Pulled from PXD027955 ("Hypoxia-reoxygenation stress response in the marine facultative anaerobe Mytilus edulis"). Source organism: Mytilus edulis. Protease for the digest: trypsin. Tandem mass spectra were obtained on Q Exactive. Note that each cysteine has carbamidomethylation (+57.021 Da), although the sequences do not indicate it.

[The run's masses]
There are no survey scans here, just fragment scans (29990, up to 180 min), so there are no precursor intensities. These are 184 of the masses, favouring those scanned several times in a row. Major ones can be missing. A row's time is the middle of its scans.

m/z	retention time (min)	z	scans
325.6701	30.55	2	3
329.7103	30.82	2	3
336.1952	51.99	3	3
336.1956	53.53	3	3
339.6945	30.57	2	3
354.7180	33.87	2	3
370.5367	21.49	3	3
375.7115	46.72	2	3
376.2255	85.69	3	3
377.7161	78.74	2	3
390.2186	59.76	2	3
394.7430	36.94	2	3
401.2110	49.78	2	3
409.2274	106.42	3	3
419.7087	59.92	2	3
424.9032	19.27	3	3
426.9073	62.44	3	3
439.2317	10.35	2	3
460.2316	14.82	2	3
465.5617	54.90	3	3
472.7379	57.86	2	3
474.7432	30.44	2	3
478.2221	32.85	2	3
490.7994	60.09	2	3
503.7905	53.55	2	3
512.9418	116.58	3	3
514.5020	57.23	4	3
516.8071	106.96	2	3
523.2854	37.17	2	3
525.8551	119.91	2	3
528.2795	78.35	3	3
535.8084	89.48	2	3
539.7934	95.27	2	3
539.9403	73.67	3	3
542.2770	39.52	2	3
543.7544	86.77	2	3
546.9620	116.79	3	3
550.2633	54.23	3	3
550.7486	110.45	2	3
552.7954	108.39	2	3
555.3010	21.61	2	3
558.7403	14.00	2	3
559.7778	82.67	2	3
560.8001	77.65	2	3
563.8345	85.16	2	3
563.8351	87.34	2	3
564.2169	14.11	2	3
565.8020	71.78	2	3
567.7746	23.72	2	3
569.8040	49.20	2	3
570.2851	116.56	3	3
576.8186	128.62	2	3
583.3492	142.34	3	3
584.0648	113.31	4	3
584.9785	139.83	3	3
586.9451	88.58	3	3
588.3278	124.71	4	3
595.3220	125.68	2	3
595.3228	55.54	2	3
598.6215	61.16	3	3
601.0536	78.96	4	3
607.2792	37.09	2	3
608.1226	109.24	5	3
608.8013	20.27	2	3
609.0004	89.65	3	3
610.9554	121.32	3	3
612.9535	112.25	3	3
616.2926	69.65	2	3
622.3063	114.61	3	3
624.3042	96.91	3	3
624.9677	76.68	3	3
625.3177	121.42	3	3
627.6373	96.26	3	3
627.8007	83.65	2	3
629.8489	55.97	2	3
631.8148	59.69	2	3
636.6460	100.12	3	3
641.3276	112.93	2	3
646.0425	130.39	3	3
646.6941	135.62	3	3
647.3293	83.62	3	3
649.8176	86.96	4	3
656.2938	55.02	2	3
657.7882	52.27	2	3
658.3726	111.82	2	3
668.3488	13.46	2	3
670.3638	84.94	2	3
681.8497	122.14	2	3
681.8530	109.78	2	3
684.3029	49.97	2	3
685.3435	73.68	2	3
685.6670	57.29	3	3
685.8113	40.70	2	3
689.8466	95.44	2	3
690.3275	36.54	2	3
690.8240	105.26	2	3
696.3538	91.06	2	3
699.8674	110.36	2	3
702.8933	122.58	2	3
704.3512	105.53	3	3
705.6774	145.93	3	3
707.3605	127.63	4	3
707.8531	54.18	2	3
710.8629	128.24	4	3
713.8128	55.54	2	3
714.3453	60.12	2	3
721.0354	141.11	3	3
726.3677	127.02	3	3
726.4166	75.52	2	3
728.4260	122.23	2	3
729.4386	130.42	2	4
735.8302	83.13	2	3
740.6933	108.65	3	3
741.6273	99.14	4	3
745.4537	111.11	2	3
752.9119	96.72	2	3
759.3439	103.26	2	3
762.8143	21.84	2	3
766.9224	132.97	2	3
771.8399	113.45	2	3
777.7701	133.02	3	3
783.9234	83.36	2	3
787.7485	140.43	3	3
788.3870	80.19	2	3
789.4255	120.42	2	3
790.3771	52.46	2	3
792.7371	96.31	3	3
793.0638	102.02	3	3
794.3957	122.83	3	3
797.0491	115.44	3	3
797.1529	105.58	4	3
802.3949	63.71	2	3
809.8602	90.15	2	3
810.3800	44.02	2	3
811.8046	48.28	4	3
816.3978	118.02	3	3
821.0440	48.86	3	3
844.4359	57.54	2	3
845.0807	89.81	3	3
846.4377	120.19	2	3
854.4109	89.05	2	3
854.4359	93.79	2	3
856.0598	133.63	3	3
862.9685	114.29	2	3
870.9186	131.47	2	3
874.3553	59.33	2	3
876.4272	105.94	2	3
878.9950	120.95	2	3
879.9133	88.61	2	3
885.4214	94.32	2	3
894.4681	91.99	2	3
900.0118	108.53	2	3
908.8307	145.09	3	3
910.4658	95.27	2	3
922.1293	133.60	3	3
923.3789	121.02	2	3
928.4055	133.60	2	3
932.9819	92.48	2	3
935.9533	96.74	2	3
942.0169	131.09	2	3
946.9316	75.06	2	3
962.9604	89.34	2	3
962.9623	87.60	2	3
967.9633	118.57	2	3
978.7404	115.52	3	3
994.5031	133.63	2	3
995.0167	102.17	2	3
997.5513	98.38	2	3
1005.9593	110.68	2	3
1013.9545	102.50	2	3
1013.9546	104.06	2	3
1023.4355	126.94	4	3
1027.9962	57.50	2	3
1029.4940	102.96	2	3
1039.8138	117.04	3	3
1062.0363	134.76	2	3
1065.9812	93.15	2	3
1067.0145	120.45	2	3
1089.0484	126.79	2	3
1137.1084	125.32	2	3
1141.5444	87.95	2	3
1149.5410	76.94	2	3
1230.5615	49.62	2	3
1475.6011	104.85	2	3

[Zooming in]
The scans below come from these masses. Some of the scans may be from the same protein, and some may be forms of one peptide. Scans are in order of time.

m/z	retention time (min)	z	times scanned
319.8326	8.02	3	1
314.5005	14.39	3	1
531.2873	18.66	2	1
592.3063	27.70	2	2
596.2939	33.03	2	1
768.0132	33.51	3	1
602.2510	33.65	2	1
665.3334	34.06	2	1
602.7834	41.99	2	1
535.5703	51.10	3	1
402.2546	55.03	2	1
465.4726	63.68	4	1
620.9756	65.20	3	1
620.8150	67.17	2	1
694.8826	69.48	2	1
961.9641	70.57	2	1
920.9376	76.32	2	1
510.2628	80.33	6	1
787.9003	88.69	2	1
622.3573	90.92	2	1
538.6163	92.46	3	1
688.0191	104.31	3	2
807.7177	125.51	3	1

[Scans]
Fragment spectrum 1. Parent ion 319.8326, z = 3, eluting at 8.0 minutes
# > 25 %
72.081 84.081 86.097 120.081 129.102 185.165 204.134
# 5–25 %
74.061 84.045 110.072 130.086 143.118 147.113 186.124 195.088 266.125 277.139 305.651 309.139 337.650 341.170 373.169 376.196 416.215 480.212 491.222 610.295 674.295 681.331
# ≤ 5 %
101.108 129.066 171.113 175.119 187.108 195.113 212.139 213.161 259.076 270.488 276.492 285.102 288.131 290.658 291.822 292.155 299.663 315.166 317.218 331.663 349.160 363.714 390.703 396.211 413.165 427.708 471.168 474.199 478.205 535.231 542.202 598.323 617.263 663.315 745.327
Peak identities: y1 +K = 147.113, y1^2+ = 74.061, y2 +G = 204.134, y4 +M(ox)E = 480.212, y5^2+ +H = 309.139, y6 +G = 674.295, y6^2+ = 337.650, y7 +A = 745.327, y7^2+ = 373.169, b2 +LV = 213.161, y1-H2O = 129.102, y1-NH3 = 130.086, y2-H2O = 186.124, y2-NH3 = 187.108, y3-H2O = 315.166, y4-CH4SO = 416.215, y5-CH4SO^2+ = 277.139, y6-CH4SO = 610.295, y6-CH4SO^2+ = 305.651, y7-CH4SO = 681.331, y7-CH4SO^2+ = 341.170, a2 = 185.165, int. AG = 129.066, int. VA-CO = 143.118, int. VA = 171.113, int. GH = 195.088, int. AGH = 266.125, int. HM(ox) = 285.102, int. GHM(ox)E = 471.168, immonium V = 72.081, immonium E-H2O = 84.045, immonium K-NH3 = 84.081, immonium L/I = 86.097, immonium K = 101.108, immonium H = 110.072
Plausible peptides:
- LVAGHM(ox)EGK (99%)

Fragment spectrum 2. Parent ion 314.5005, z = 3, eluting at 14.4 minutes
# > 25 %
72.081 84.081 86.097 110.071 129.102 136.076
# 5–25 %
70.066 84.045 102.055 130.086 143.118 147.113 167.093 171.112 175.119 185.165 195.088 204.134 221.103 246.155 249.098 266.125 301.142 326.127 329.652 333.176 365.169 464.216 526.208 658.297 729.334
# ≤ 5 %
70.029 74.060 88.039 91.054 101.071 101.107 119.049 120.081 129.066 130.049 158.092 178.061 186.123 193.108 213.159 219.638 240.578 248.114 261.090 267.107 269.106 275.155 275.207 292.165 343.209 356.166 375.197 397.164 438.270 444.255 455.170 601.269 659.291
Against scan 1, the neutral mass is about 16.00 Da lighter. The peaks in common include that scan's b2, y1, y1^2+ and y2. Moved by the same mass, divided by the ion's charge: that scan's y4 to 464.216, y5^2+ to 301.142, y6 to 658.297, y6^2+ to 329.652, y7 to 729.334.
Peak identities: y1 +K = 147.113, y1^2+ = 74.060, y2 +G = 204.134, y3 +E = 333.176, y3^2+ = 167.093, y4 +M = 464.216, y5 +H = 601.269, y5^2+ = 301.142, y6 +G = 658.297, y6^2+ = 329.652, y7 +A = 729.334, y7^2+ = 365.169, b2 +LV = 213.159, y1-H2O = 129.102, y1-NH3 = 130.086, y2-H2O = 186.123, y7-H2O^2+ = 356.166, a2 = 185.165, int. AG-CO = 101.071, int. AG = 129.066, int. VA-CO = 143.118, int. VA = 171.112, int. GH = 195.088, int. ME = 261.090, int. AGH = 266.125, int. HM = 269.106, int. GHM = 326.127, int. AGHM = 397.164, int. GHME = 455.170, immonium V = 72.081, immonium E-H2O = 84.045, immonium K-NH3 = 84.081, immonium L/I = 86.097, immonium K = 101.107, immonium E = 102.055, immonium H = 110.071
Plausible peptides:
- LVAGHMEGK (99%)

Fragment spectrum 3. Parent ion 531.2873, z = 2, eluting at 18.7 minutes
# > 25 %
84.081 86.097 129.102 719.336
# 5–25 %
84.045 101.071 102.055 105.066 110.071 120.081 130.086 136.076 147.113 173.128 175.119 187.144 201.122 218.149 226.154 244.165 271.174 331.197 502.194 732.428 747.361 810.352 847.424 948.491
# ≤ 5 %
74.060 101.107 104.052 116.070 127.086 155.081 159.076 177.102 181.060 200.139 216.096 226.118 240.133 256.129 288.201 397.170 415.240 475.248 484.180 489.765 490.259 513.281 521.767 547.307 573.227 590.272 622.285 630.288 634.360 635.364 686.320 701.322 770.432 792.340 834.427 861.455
Peak identities: y1 +K = 147.113, y2 +A = 218.149, y6 = 622.285, y7 +P = 719.336, y8 +K = 847.424, y1-H2O = 129.102, y1-NH3 = 130.086, y2-H2O = 200.139, y2-NH3 = 201.122, y7-H2O = 701.322, a1 = 74.060, a2 = 187.144, int. PGT = 256.129, int. PGTMD = 502.194, immonium K-NH3 = 84.081, immonium L/I = 86.097, immonium K = 101.107, immonium M = 104.052
Plausible peptides:
- TLKPGTMDAK (99%)

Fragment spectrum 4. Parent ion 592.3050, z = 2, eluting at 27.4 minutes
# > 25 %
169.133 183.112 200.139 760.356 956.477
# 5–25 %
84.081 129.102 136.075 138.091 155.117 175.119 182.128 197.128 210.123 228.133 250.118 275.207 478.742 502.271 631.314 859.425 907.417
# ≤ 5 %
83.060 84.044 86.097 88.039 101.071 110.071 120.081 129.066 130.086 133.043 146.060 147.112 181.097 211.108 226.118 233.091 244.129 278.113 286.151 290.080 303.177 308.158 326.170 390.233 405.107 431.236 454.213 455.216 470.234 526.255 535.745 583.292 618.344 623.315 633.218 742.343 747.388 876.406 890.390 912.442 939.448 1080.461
Peak identities: y1 +R = 175.119, y2 +Q = 303.177, y3 +Q = 431.236, y4 +A = 502.271, y5 +E = 631.314, y6 +E = 760.356, y7 +V = 859.425, y8 +P = 956.477, y8^2+ = 478.742, b2 +QV = 228.133, y2-NH3 = 286.151, y6-H2O = 742.343, y8-NH3 = 939.448, b2-H2O = 210.123, b2-NH3 = 211.108, b3-NH3 = 308.158, a1 = 101.071, a2 = 200.139, int. VP-CO = 169.133, int. VP = 197.128, int. PVE = 326.170, immonium E-H2O = 84.044
Plausible peptides:
- QVPVEEAQQR (99%)

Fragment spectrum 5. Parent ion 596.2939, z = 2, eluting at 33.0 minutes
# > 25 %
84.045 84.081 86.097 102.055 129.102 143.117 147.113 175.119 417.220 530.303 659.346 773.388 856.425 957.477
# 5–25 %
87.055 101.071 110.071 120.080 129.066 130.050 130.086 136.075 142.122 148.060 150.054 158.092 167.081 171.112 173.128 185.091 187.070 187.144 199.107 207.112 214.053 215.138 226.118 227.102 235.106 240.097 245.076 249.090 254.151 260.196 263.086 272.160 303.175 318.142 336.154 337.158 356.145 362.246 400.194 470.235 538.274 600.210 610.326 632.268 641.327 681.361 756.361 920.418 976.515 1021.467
Peak identities: y1 +R = 175.119, y2 +Q = 303.175, y3 +N = 417.220, y4 +I = 530.303, y5 +E = 659.346, y6 +N = 773.388, y7 +M(ox) = 920.418, y8 +T = 1021.467, b2 +GL = 171.112, b3 +T = 272.160, y1-NH3 = 158.092, y3-NH3 = 400.194, y6-NH3 = 756.361, y7-CH4SO = 856.425, y8-CH4SO = 957.477, b3-H2O = 254.151, a2 = 143.117, int. LT-CO = 187.144, int. LT = 215.138, int. TM(ox) = 249.090, immonium E-H2O = 84.045, immonium L/I = 86.097, immonium N = 87.055, immonium Q = 101.071, immonium E = 102.055
Plausible peptides:
- GLTM(ox)NEINQR (99%)

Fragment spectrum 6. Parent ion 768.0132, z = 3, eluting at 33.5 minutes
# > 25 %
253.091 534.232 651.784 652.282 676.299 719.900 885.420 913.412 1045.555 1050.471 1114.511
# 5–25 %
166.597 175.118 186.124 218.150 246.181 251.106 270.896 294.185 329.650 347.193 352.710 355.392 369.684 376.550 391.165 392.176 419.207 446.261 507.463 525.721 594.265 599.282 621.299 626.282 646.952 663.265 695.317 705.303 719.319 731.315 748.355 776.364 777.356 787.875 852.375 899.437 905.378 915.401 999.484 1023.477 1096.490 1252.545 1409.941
Peak identities: y3 +AEK = 347.193, y5 +HD = 599.282, y9 = 999.484, y10 +D = 1114.511, y11^2+ +H = 626.282, b3 +FRD = 419.207, b4 +D = 534.232, b5 +E = 663.265, b6 +L = 776.364, b7 +H = 913.412, b8 +H = 1050.471, b9^2+ +H = 594.265, b10^2+ +D = 651.784, y10-H2O = 1096.490, a7 = 885.420, b10^2+ isotope = 652.282
Plausible peptides:
- FRDDELHHHDTGLEHDAEK as its M+1 isotope (99%)

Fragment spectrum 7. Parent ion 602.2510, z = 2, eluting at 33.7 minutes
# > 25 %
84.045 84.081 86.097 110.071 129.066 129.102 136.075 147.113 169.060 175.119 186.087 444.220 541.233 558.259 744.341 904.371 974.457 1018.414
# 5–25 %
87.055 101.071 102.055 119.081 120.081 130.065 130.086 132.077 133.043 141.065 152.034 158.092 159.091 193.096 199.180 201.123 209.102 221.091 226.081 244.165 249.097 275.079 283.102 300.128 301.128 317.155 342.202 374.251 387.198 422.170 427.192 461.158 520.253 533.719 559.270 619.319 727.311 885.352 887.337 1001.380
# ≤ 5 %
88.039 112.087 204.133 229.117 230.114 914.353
Peak identities: y1 +R = 175.119, y3 +PD = 387.198, y4 +G = 444.220, y5 +N = 558.259, y6 +W = 744.341, y7 +C = 904.371, y8 +N = 1018.414, b2 +GQ = 186.087, b3 +N = 300.128, b8 = 914.353, y4-NH3 = 427.192, y5-NH3 = 541.233, y6-NH3 = 727.311, y7-NH3 = 887.337, y8-NH3 = 1001.380, b2-NH3 = 169.060, b3-NH3 = 283.102, a2 = 158.092, int. NC = 275.079, int. WN = 301.128, int. NCW = 461.158, immonium Q-NH3 = 84.045, immonium N = 87.055, immonium D = 88.039, immonium Q = 101.071, immonium R-NH3 = 112.087, immonium C(cam) = 133.043, immonium W = 159.091
Plausible peptides:
- GQNCWNGPDR (99%)

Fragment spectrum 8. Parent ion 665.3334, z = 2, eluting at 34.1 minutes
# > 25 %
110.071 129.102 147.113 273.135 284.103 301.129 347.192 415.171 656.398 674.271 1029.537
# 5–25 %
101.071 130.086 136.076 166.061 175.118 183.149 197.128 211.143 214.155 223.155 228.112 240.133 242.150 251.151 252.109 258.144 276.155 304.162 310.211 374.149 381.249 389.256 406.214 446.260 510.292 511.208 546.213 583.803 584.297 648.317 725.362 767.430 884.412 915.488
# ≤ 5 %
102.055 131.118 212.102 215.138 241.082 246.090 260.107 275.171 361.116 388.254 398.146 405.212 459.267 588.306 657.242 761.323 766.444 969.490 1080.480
Peak identities: y1 +K = 147.113, y2 +E = 276.155, b2 +LQ = 242.150, y1-H2O = 129.102, y1-NH3 = 130.086, y2-H2O = 258.144, a2 = 214.155, immonium Q = 101.071, immonium E = 102.055
Plausible peptides:
- LQEQLADQQEK (85%)
- something else (15%)

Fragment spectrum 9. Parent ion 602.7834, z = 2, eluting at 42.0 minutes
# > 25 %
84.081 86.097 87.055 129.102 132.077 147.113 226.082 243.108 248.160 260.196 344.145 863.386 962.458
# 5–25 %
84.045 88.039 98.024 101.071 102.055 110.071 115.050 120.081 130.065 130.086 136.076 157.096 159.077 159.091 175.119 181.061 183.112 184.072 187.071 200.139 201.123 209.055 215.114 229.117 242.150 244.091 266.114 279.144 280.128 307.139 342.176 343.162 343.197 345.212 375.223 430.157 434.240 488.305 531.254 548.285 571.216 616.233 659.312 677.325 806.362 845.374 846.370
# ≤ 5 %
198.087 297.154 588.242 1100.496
Peak identities: y1 +K = 147.113, y2 +T = 248.160, y3 +W = 434.240, y4 +N = 548.285, y5 +E = 677.325, y6 +E = 806.362, y7 +G = 863.386, y8 +V = 962.458, b2 +NQ = 243.108, b3 +V = 342.176, y1-H2O = 129.102, y1-NH3 = 130.086, y4-NH3 = 531.254, y5-H2O = 659.312, y7-H2O = 845.374, y7-NH3 = 846.370, b2-NH3 = 226.082, a1 = 87.055, a2 = 215.114, int. VG = 157.096, int. GE-CO = 159.077, int. GE = 187.071, int. EN = 244.091, int. GEEN = 430.157, immonium E-H2O = 84.045, immonium K-NH3 = 84.081, immonium Q = 101.071, immonium E = 102.055, immonium W = 159.091
Plausible peptides:
- NQVGEENWTK (99%)

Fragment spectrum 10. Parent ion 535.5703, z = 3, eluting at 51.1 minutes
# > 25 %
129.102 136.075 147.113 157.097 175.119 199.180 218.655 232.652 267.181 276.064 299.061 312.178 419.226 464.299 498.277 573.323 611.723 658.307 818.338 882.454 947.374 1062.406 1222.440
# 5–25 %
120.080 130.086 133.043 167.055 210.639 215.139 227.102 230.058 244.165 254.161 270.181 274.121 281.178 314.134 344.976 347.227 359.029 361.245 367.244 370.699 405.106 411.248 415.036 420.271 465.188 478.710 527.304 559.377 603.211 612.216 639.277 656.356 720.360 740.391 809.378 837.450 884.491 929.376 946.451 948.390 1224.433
Peak identities: y1 +R = 175.119, y2 +H = 312.178, y3 +V = 411.248, y4 +S = 498.277, y5 +C = 658.307, y6 +C = 818.338, y7 +E = 947.374, y8 +D = 1062.406, y9 +C = 1222.440, y9^2+ = 611.723, b2 +GV = 157.097, b3 +L = 270.181, y7-H2O^2+ = 465.188, y9-NH3^2+ = 603.211, b8-H2O = 929.376, a2 = 129.102, int. CDE = 405.106, immonium C(cam) = 133.043
Plausible peptides:
- GVLICDECCSVHR (99%)

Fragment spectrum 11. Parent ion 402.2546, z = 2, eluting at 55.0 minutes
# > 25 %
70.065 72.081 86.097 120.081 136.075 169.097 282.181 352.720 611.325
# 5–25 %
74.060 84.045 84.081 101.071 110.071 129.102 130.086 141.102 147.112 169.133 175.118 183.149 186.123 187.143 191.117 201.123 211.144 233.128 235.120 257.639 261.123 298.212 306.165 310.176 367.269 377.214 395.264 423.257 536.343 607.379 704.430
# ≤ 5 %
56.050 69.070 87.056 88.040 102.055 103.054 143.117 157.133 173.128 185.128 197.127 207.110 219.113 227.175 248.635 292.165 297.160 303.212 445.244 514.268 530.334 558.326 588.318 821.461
Peak identities: y1 +K = 147.112, y2 +Y = 310.176, y3 +L = 423.257, y4 +I = 536.343, y5 +A = 607.379, y6 +P = 704.430, y6^2+ = 352.720, b2 +VP = 197.127, y1-H2O = 129.102, y1-NH3 = 130.086, y2-H2O = 292.165, a2 = 169.133, int. PA-CO = 141.102, int. AI-CO = 157.133, int. PA = 169.097, int. AI = 185.128, int. IL = 227.175, int. PAI = 282.181, int. AIL = 298.212, int. PAIL = 395.264, int. PAILY = 558.326, immonium P = 70.065, immonium V = 72.081, immonium K-NH3 = 84.081, immonium L/I = 86.097, immonium Y = 136.075
Plausible peptides:
- VPAILYK (99%)
Looks chimeric with: FAYPIPHTTR, charge 3, m/z 401.55; its peaks: y1 = 175.118, b2 = 219.113, y3 = 377.214, y4 = 514.268, y5 = 611.325, y7 = 821.461

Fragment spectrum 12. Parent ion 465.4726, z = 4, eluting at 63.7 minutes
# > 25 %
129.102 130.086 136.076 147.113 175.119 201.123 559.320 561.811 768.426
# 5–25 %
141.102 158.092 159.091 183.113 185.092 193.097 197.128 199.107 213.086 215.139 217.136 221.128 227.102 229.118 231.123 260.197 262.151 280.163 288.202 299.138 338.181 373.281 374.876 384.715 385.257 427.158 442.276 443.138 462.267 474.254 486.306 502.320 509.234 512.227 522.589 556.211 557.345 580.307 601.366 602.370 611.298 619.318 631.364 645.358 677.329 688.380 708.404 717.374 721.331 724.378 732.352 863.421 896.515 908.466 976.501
Peak identities: y1 +K = 147.113, y2 +L = 260.197, y3 +L = 373.281, y4 +E = 502.320, y5 +E = 631.364, y6 +H = 768.426, y6^2+ = 384.715, y7 +K = 896.515, y9^2+ +PE = 561.811, y9^3+ = 374.876, y10^2+ +D = 619.318, b2 +DL = 229.118, y1-H2O = 129.102, y1-NH3 = 130.086, y12-H2O^2+ = 732.352, a2 = 201.123, int. HEEL = 509.234
Plausible peptides:
- DLM(ox)EDDPEKHEELLK as its M+2 isotope (99%)

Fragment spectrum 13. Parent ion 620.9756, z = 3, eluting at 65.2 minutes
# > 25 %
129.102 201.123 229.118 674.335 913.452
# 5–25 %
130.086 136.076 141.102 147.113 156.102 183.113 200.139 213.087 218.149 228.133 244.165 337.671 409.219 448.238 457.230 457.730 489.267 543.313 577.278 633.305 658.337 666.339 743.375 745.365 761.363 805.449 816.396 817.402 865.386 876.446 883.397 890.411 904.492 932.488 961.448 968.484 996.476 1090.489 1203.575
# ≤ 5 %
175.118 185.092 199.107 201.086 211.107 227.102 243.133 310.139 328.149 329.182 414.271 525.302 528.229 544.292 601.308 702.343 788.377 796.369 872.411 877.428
Peak identities: y1 +K = 147.113, y2 +A = 218.149, y4 +TE = 448.238, y5 +E = 577.278, y6 +P = 674.335, y6^2+ = 337.671, y7 +S = 761.363, y8 +E = 890.411, y9 +A = 961.448, y10 +E = 1090.489, y11 +L = 1203.575, y12^2+ +K = 666.339, b2 +DL = 229.118, b6 = 658.337, y1-H2O = 129.102, y1-NH3 = 130.086, y2-H2O = 200.139, y3-H2O = 329.182, y14-H2O^2+ = 743.375, b2-H2O = 211.107, a2 = 201.123, int. SP = 185.092, int. PE-CO = 199.107, int. EA = 201.086, int. PE = 227.102, int. LE = 243.133, int. PET-H2O = 310.139, int. PET = 328.149, int. TAKL = 414.271, int. PETEA = 528.229
Plausible peptides:
- DLETAKLEAESPETEAK (99%)

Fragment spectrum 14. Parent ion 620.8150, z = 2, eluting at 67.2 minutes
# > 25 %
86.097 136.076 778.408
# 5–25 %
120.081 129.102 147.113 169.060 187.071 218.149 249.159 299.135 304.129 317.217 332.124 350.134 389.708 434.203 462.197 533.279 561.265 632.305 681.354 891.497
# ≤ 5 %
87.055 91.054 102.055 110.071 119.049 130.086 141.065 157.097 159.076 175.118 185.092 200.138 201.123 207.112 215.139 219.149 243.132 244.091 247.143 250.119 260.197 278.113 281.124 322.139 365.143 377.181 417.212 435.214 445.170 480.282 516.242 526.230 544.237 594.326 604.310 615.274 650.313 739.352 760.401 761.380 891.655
Peak identities: y1 +K = 147.113, y2 +A = 218.149, y3 +V = 317.217, y4 +Y = 480.282, y5 +N = 594.326, y6 +S = 681.354, y7 +P = 778.408, y7^2+ = 389.708, y8 +I = 891.497, b2 +EG = 187.071, b3 +Y = 350.134, y1-H2O = 129.102, y1-NH3 = 130.086, y2-H2O = 200.138, y2-NH3 = 201.123, y7-H2O = 760.401, y7-NH3 = 761.380, b2-H2O = 169.060, b3-H2O = 332.124, a1 = 102.055, a2 = 159.076, a3 = 322.139, int. PS-CO = 157.097, int. PS = 185.092, int. NY-CO = 250.119, int. NY = 278.113, int. PSN-H2O = 281.124, int. PSN = 299.135, int. SNY = 365.143, int. NYV = 377.181, int. PSNY = 462.197, int. PSNYV = 561.265, int. PSNYVA = 632.305, immonium L/I = 86.097, immonium N = 87.055, immonium Y = 136.076
Plausible peptides:
- EGYIPSNYVAK (99%)

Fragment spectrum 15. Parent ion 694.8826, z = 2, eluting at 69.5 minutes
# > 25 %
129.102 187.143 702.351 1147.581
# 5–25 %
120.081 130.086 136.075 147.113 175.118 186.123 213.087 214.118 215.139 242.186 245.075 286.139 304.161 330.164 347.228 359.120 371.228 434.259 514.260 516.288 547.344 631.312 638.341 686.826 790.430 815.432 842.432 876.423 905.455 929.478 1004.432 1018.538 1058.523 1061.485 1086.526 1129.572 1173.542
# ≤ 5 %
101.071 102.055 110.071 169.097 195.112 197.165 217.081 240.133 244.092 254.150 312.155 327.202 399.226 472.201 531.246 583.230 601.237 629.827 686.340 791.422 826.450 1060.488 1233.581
Peak identities: y1 +K = 147.113, y3 +SI = 347.228, y4 +S = 434.259, y5 +L = 547.344, y7 +NE = 790.430, y8 +D = 905.455, y9 +L = 1018.538, y10 +E = 1147.581, y11^2+ +K = 638.341, b2 +LK = 242.186, b3 +E = 371.228, b7 = 842.432, b10 +LSS = 1129.572, y1-H2O = 129.102, y1-NH3 = 130.086, y11-NH3^2+ = 629.827, int. DNE = 359.120, int. ELDN = 472.201, immonium E = 102.055
Plausible peptides:
- LKELDNELSSIK (99%)
Looks chimeric with: TLDENIADNGGLR, charge 2, m/z 694.34; its peaks: y1 = 175.118, b2 = 215.139, b3 = 330.164, y5 = 516.288, y6 = 631.312, y7 = 702.351, y8 = 815.432, y9 = 929.478, y10 = 1058.523, y11 = 1173.542

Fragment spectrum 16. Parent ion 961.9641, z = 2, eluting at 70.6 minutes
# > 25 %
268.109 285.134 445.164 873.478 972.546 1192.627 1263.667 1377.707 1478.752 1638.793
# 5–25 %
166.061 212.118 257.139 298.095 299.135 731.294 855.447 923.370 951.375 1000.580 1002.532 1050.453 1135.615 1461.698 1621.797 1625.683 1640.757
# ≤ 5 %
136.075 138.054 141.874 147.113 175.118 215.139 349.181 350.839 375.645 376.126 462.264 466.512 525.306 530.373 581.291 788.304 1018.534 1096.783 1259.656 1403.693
Peak identities: y1 +R = 175.118, y3 +SS = 349.181, y4 +L = 462.264, y8 = 873.478, y9 +V = 972.546, y10 +Y = 1135.615, y11 +G = 1192.627, y12 +A = 1263.667, y13 +N = 1377.707, y14 +T = 1478.752, y15 +C = 1638.793, b2 +FH = 285.134, b3 +C = 445.164, b6 +TNA = 731.294, b7 +G = 788.304, b8 +Y = 951.375, b9 +V = 1050.453, a2 = 257.139, int. HC = 298.095, int. PSN = 299.135, int. CTN = 376.126, immonium Y = 136.075
Plausible peptides:
- FHCTNAGYVPSNILSSR (99%)

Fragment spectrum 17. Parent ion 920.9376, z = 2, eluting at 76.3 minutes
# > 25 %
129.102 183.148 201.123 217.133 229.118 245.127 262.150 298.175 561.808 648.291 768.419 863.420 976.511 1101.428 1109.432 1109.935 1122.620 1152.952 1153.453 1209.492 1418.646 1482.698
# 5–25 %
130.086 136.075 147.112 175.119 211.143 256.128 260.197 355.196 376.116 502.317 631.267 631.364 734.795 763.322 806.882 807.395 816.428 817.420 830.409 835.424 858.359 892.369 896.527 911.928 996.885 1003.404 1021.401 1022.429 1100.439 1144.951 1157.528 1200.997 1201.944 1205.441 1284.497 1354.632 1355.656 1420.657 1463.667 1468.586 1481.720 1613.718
Peak identities: y1 +K = 147.112, y2 +L = 260.197, y4 +EL = 502.317, y5 +E = 631.364, y6 +H = 768.419, y7 +K = 896.527, y9 +PE = 1122.620, y9^2+ = 561.808, y12 +EDD = 1481.720, y13^2+ +M = 806.882, y14^2+ +L = 863.420, b2 +DL = 229.118, b12 = 1468.586, b12^2+ = 734.795, y1-H2O = 129.102, y1-NH3 = 130.086, a2 = 201.123, p-H2O^2+ = 911.928, int. PEK = 355.196, int. MED = 376.116
Plausible peptides:
- DLMEDDPEKHEELLK (99%)

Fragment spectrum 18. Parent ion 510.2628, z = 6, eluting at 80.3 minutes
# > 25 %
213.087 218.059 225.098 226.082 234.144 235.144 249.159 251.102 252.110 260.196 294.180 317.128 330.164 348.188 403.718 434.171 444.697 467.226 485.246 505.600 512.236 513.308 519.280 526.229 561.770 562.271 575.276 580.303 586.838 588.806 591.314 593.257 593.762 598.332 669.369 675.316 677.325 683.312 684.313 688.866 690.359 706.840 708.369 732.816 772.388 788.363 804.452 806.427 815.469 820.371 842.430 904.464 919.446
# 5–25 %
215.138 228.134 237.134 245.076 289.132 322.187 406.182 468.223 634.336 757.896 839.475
Peak identities: y2 +SK = 234.144, y3 +N = 348.188, y4 +H = 485.246, y5 +L = 598.332, y6 +A = 669.369, y7 +H = 806.427, y7^2+ = 403.718, y10^2+ +ELQ = 588.806, y12^2+ +SI = 688.866, b6 = 677.325, b13^2+ = 772.388, b18^3+ = 708.369, y4-NH3 = 468.223, y10-NH3^2+ = 580.303, b2-H2O = 226.082, b4-H2O = 434.171, b5-H2O = 562.271, b6-H2O^2+ = 330.164, b8-H2O^2+ = 444.697, b9-H2O^2+ = 526.229, int. HAL = 322.187, int. HSIE = 467.226
Plausible peptides:
- ENAHKPNDYVYLVHSIELQHALHNSK (90%)

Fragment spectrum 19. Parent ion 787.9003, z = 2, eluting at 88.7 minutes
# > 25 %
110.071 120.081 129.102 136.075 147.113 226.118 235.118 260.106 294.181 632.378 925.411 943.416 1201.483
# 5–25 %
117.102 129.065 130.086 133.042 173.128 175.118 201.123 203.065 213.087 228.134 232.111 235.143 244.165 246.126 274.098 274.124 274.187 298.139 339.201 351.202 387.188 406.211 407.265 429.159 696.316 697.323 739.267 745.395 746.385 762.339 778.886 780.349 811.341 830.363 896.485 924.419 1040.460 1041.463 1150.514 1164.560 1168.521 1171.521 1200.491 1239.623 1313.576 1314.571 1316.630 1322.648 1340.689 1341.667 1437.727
Peak identities: y1 +K = 147.113, y2 +F = 294.181, y3 +L = 407.265, y5 +PQ = 632.378, y7 +TY = 896.485, y10 +DDL = 1239.623, y12 +PT = 1437.727, b2 +HP = 235.118, b7 = 780.349, b8 +Y = 943.416, b9 +P = 1040.460, b10 +Q = 1168.521, y1-H2O = 129.102, y1-NH3 = 130.086, y11-H2O = 1322.648, b7-H2O = 762.339, b8-H2O = 925.411, b10-H2O = 1150.514, p-H2O^2+ = 778.886, int. PQ = 226.118, int. PQL = 339.201, int. PTDD = 429.159, immonium H = 110.071, immonium F = 120.081, immonium Y = 136.075, b9 isotope = 1041.463
Plausible peptides:
- HPTDDLTYPQLFK (99%)

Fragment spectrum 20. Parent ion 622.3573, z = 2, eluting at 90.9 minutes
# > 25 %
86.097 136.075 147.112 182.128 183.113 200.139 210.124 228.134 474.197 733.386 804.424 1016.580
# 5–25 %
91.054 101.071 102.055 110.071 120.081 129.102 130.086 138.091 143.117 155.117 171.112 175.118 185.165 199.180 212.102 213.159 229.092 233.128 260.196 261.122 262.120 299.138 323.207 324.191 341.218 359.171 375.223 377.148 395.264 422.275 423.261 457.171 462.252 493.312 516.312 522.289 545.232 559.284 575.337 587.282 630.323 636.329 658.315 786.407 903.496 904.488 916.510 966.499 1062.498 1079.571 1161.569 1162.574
Peak identities: y1 +K = 147.112, y2 +I = 260.196, y3 +D = 375.223, y4 +F = 522.289, y5 +N = 636.329, y6 +P = 733.386, y7 +A = 804.424, y8 +V = 903.496, y9 +L = 1016.580, b2 +QV = 228.134, b3 +L = 341.218, y1-H2O = 129.102, y1-NH3 = 130.086, y7-H2O = 786.407, b2-H2O = 210.124, b3-H2O = 323.207, b3-NH3 = 324.191, b4-H2O = 422.275, b4-NH3 = 423.261, b5-H2O = 493.312, b9-H2O = 966.499, a1 = 101.071, a2 = 200.139, int. VA-CO = 143.117, int. VA = 171.112, int. VL-CO = 185.165, int. PN = 212.102, int. VL = 213.159, int. NF = 262.120, int. PNF = 359.171, int. NFD = 377.148, int. PNFD = 474.197, int. PNFDI = 587.282, immonium L/I = 86.097, immonium F = 120.081
Plausible peptides:
- QVLVAPNFDIK (99%)

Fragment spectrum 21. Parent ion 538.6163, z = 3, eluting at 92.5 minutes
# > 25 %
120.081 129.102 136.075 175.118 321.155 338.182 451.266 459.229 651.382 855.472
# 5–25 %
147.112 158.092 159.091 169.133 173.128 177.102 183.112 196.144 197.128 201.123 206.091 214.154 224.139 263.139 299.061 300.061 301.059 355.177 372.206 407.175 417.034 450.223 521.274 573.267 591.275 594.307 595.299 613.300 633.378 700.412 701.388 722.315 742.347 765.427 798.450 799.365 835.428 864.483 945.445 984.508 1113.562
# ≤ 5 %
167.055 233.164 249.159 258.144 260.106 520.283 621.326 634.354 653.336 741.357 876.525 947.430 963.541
Peak identities: y1 +R = 175.118, y2 +Y = 338.182, y3 +L = 451.266, y5 +LS = 651.382, y6 +F = 798.450, y7 +G = 855.472, y8 +E = 984.508, y9 +E = 1113.562, y10^2+ +K = 621.326, y1-NH3 = 158.092, y2-NH3 = 321.155, y4-H2O = 520.283, y4-NH3 = 521.274, y5-NH3 = 634.354, b2-H2O = 224.139, b3-H2O = 355.177, b5-NH3 = 613.300, b6-H2O = 741.357, b6-NH3 = 742.347, b7-NH3 = 799.365, b8-H2O = 945.445, a2 = 214.154, int. LS-CO = 173.128, int. LS-H2O = 183.112, int. LS = 201.123, int. KE = 258.144, immonium F = 120.081, immonium Y = 136.075
Plausible peptides:
- QLMKEEGFLSLYR (99%)

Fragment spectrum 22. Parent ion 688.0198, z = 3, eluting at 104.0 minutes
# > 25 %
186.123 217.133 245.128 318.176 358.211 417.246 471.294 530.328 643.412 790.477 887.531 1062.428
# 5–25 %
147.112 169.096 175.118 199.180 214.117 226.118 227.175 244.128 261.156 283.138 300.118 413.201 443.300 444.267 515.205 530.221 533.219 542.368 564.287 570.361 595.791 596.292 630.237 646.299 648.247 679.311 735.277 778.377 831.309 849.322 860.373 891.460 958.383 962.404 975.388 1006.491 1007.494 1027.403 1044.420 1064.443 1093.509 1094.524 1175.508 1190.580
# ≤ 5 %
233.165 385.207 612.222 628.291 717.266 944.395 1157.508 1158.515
Peak identities: y1 +K = 147.112, y2 +N = 261.156, y3 +G = 318.176, y4 +V = 417.246, y5 +L = 530.328, y6 +L = 643.412, y7 +F = 790.477, y8 +P = 887.531, y8^2+ = 444.267, b2 +NV = 214.117, b5 +NSD = 530.221, b8 +KSD = 860.373, b9 +D = 975.388, b10 +S = 1062.428, b11 +I = 1175.508, y2-NH3 = 244.128, b9-NH3 = 958.383, b10-H2O = 1044.420, b11-H2O = 1157.508, a2 = 186.123, int. LL-CO = 199.180, int. PF-CO = 217.133, int. LL = 227.175, int. PF = 245.128, int. IPF = 358.211, int. DSIP = 413.201, int. IPFL = 471.294, int. PFLLV = 570.361, b11-H2O isotope = 1158.515
Plausible peptides:
- NVNSDKSDDSIPFLLVGNK (99%)

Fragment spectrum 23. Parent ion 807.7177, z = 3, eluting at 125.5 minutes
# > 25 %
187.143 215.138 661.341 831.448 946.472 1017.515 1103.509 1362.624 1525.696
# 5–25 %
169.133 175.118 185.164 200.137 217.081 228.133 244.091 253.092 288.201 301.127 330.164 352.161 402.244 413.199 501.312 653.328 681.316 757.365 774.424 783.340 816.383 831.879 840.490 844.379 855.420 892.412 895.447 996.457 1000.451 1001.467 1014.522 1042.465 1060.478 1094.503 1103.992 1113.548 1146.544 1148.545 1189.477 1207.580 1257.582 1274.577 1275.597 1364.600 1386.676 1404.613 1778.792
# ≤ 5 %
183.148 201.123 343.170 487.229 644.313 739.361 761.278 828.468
Peak identities: y1 +R = 175.118, y2 +L = 288.201, y3 +N = 402.244, y4 +V = 501.312, y5 +C = 661.341, y6 +L = 774.424, y7 +G = 831.448, y8 +D = 946.472, y9 +A = 1017.515, y10 +E = 1146.544, y11 +E = 1275.597, y12 +S = 1362.624, y13 +Y = 1525.696, y14^2+ +H = 831.879, y19^2+ = 1103.509, b2 +TL = 215.138, b8 = 895.447, b11 +YSE = 1274.577, y5-NH3 = 644.313, y11-H2O = 1257.582, y19-H2O^2+ = 1094.503, b4-H2O = 413.199, a2 = 187.143, int. NL-CO = 200.137, int. LS = 201.123, int. SE = 217.081, int. NL = 228.133, int. ADG = 244.091, int. DH = 253.092, int. HY = 301.127, int. LSE = 330.164, int. VDH = 352.161, int. LCVN = 487.229
Plausible peptides:
- TLSELVDHYSEEADGLCVNLR as its M+1 isotope (99%)

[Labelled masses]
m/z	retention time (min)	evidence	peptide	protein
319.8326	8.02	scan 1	LVAGHM(ox)EGK	PDP (A0A8S3TES0)
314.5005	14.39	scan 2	LVAGHMEGK	PDP (A0A8S3TES0)
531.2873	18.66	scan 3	TLKPGTMDAK	Tyrosine-protein kinase (A0A8S3VDI7)
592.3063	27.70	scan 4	QVPVEEAQQR	RALA (A0A8S3Q2M6)
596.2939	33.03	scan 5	GLTM(ox)NEINQR	PDP (A0A8S3TES0)
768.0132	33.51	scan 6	FRDDELHHHDTGLEHDAEK as its M+1 isotope	5-demethoxyubiquinone hydroxylase, mitochondrial (A0A8S3T9P7)
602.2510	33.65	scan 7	GQNCWNGPDR	Glucosidase 2 subunit beta (A0A8S3SXE6)
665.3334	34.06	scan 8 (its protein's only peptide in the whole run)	LQEQLADQQEK	EDC4 (A0A8S3RCN5) (rests on one peptide)
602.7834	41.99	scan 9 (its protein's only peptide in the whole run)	NQVGEENWTK	TNPO1 (A0A8S3U905) (rests on one peptide)
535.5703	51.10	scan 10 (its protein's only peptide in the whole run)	GVLICDECCSVHR	GIT2 (A0A8S3T8K4) (rests on one peptide)
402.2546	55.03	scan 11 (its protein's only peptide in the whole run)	VPAILYK	Derlin (A0A8S3UTW8) (rests on one peptide)
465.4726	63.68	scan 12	DLM(ox)EDDPEKHEELLK as its M+2 isotope	5-demethoxyubiquinone hydroxylase, mitochondrial (A0A8S3T9P7)
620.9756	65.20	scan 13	DLETAKLEAESPETEAK	Glucosidase 2 subunit beta (A0A8S3SXE6)
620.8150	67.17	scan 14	EGYIPSNYVAK	Tyrosine-protein kinase (A0A8S3VDI7)
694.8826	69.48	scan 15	LKELDNELSSIK	Glucosidase 2 subunit beta (A0A8S3SXE6)
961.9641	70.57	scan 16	FHCTNAGYVPSNILSSR	Glucosidase 2 subunit beta (A0A8S3SXE6)
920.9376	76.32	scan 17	DLMEDDPEKHEELLK	5-demethoxyubiquinone hydroxylase, mitochondrial (A0A8S3T9P7)
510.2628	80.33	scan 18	ENAHKPNDYVYLVHSIELQHALHNSK	UspA domain-containing protein (A0A8S3R098)
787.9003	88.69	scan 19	HPTDDLTYPQLFK	SLC25A20_29 (A0A8S3RPJ2)
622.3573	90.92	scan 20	QVLVAPNFDIK	PDP (A0A8S3TES0)
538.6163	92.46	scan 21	QLMKEEGFLSLYR	SLC25A20_29 (A0A8S3RPJ2)
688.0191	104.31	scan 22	NVNSDKSDDSIPFLLVGNK	RALA (A0A8S3Q2M6)
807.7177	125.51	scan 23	TLSELVDHYSEEADGLCVNLR as its M+1 isotope	Tyrosine-protein kinase (A0A8S3VDI7)

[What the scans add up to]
- Scans 1, 2, 5 and 20: 3 peptides of PDP (MEDL_41811, A0A8S3TES0). These scans cover residues 78-107 of its 185 residues.
- Scans 3, 14 and 23: 3 peptides of Tyrosine-protein kinase (MEDL_67357, A0A8S3VDI7). These scans cover residues 119-129, 207-227 and 285-294 of its 523 residues.
- Scans 4 and 22: 2 peptides of RALA (MEDL_5912, A0A8S3Q2M6). These scans cover residues 184-202 and 210-219 of its 277 residues.
- Scans 6, 12 and 17: 2 peptides of 5-demethoxyubiquinone hydroxylase, mitochondrial (MEDL_43055, A0A8S3T9P7). These scans cover residues 117-131 and 136-154 of its 179 residues.
- Scans 7, 13, 15 and 16: 4 peptides of Glucosidase 2 subunit beta (MEDL_37522, A0A8S3SXE6). These scans cover residues 84-100, 158-174, 391-402 and 475-484 of its 533 residues.
- Scans 19 and 21: 2 peptides of SLC25A20_29 (MEDL_25541, A0A8S3RPJ2). These scans cover residues 100-112 and 252-264 of its 298 residues.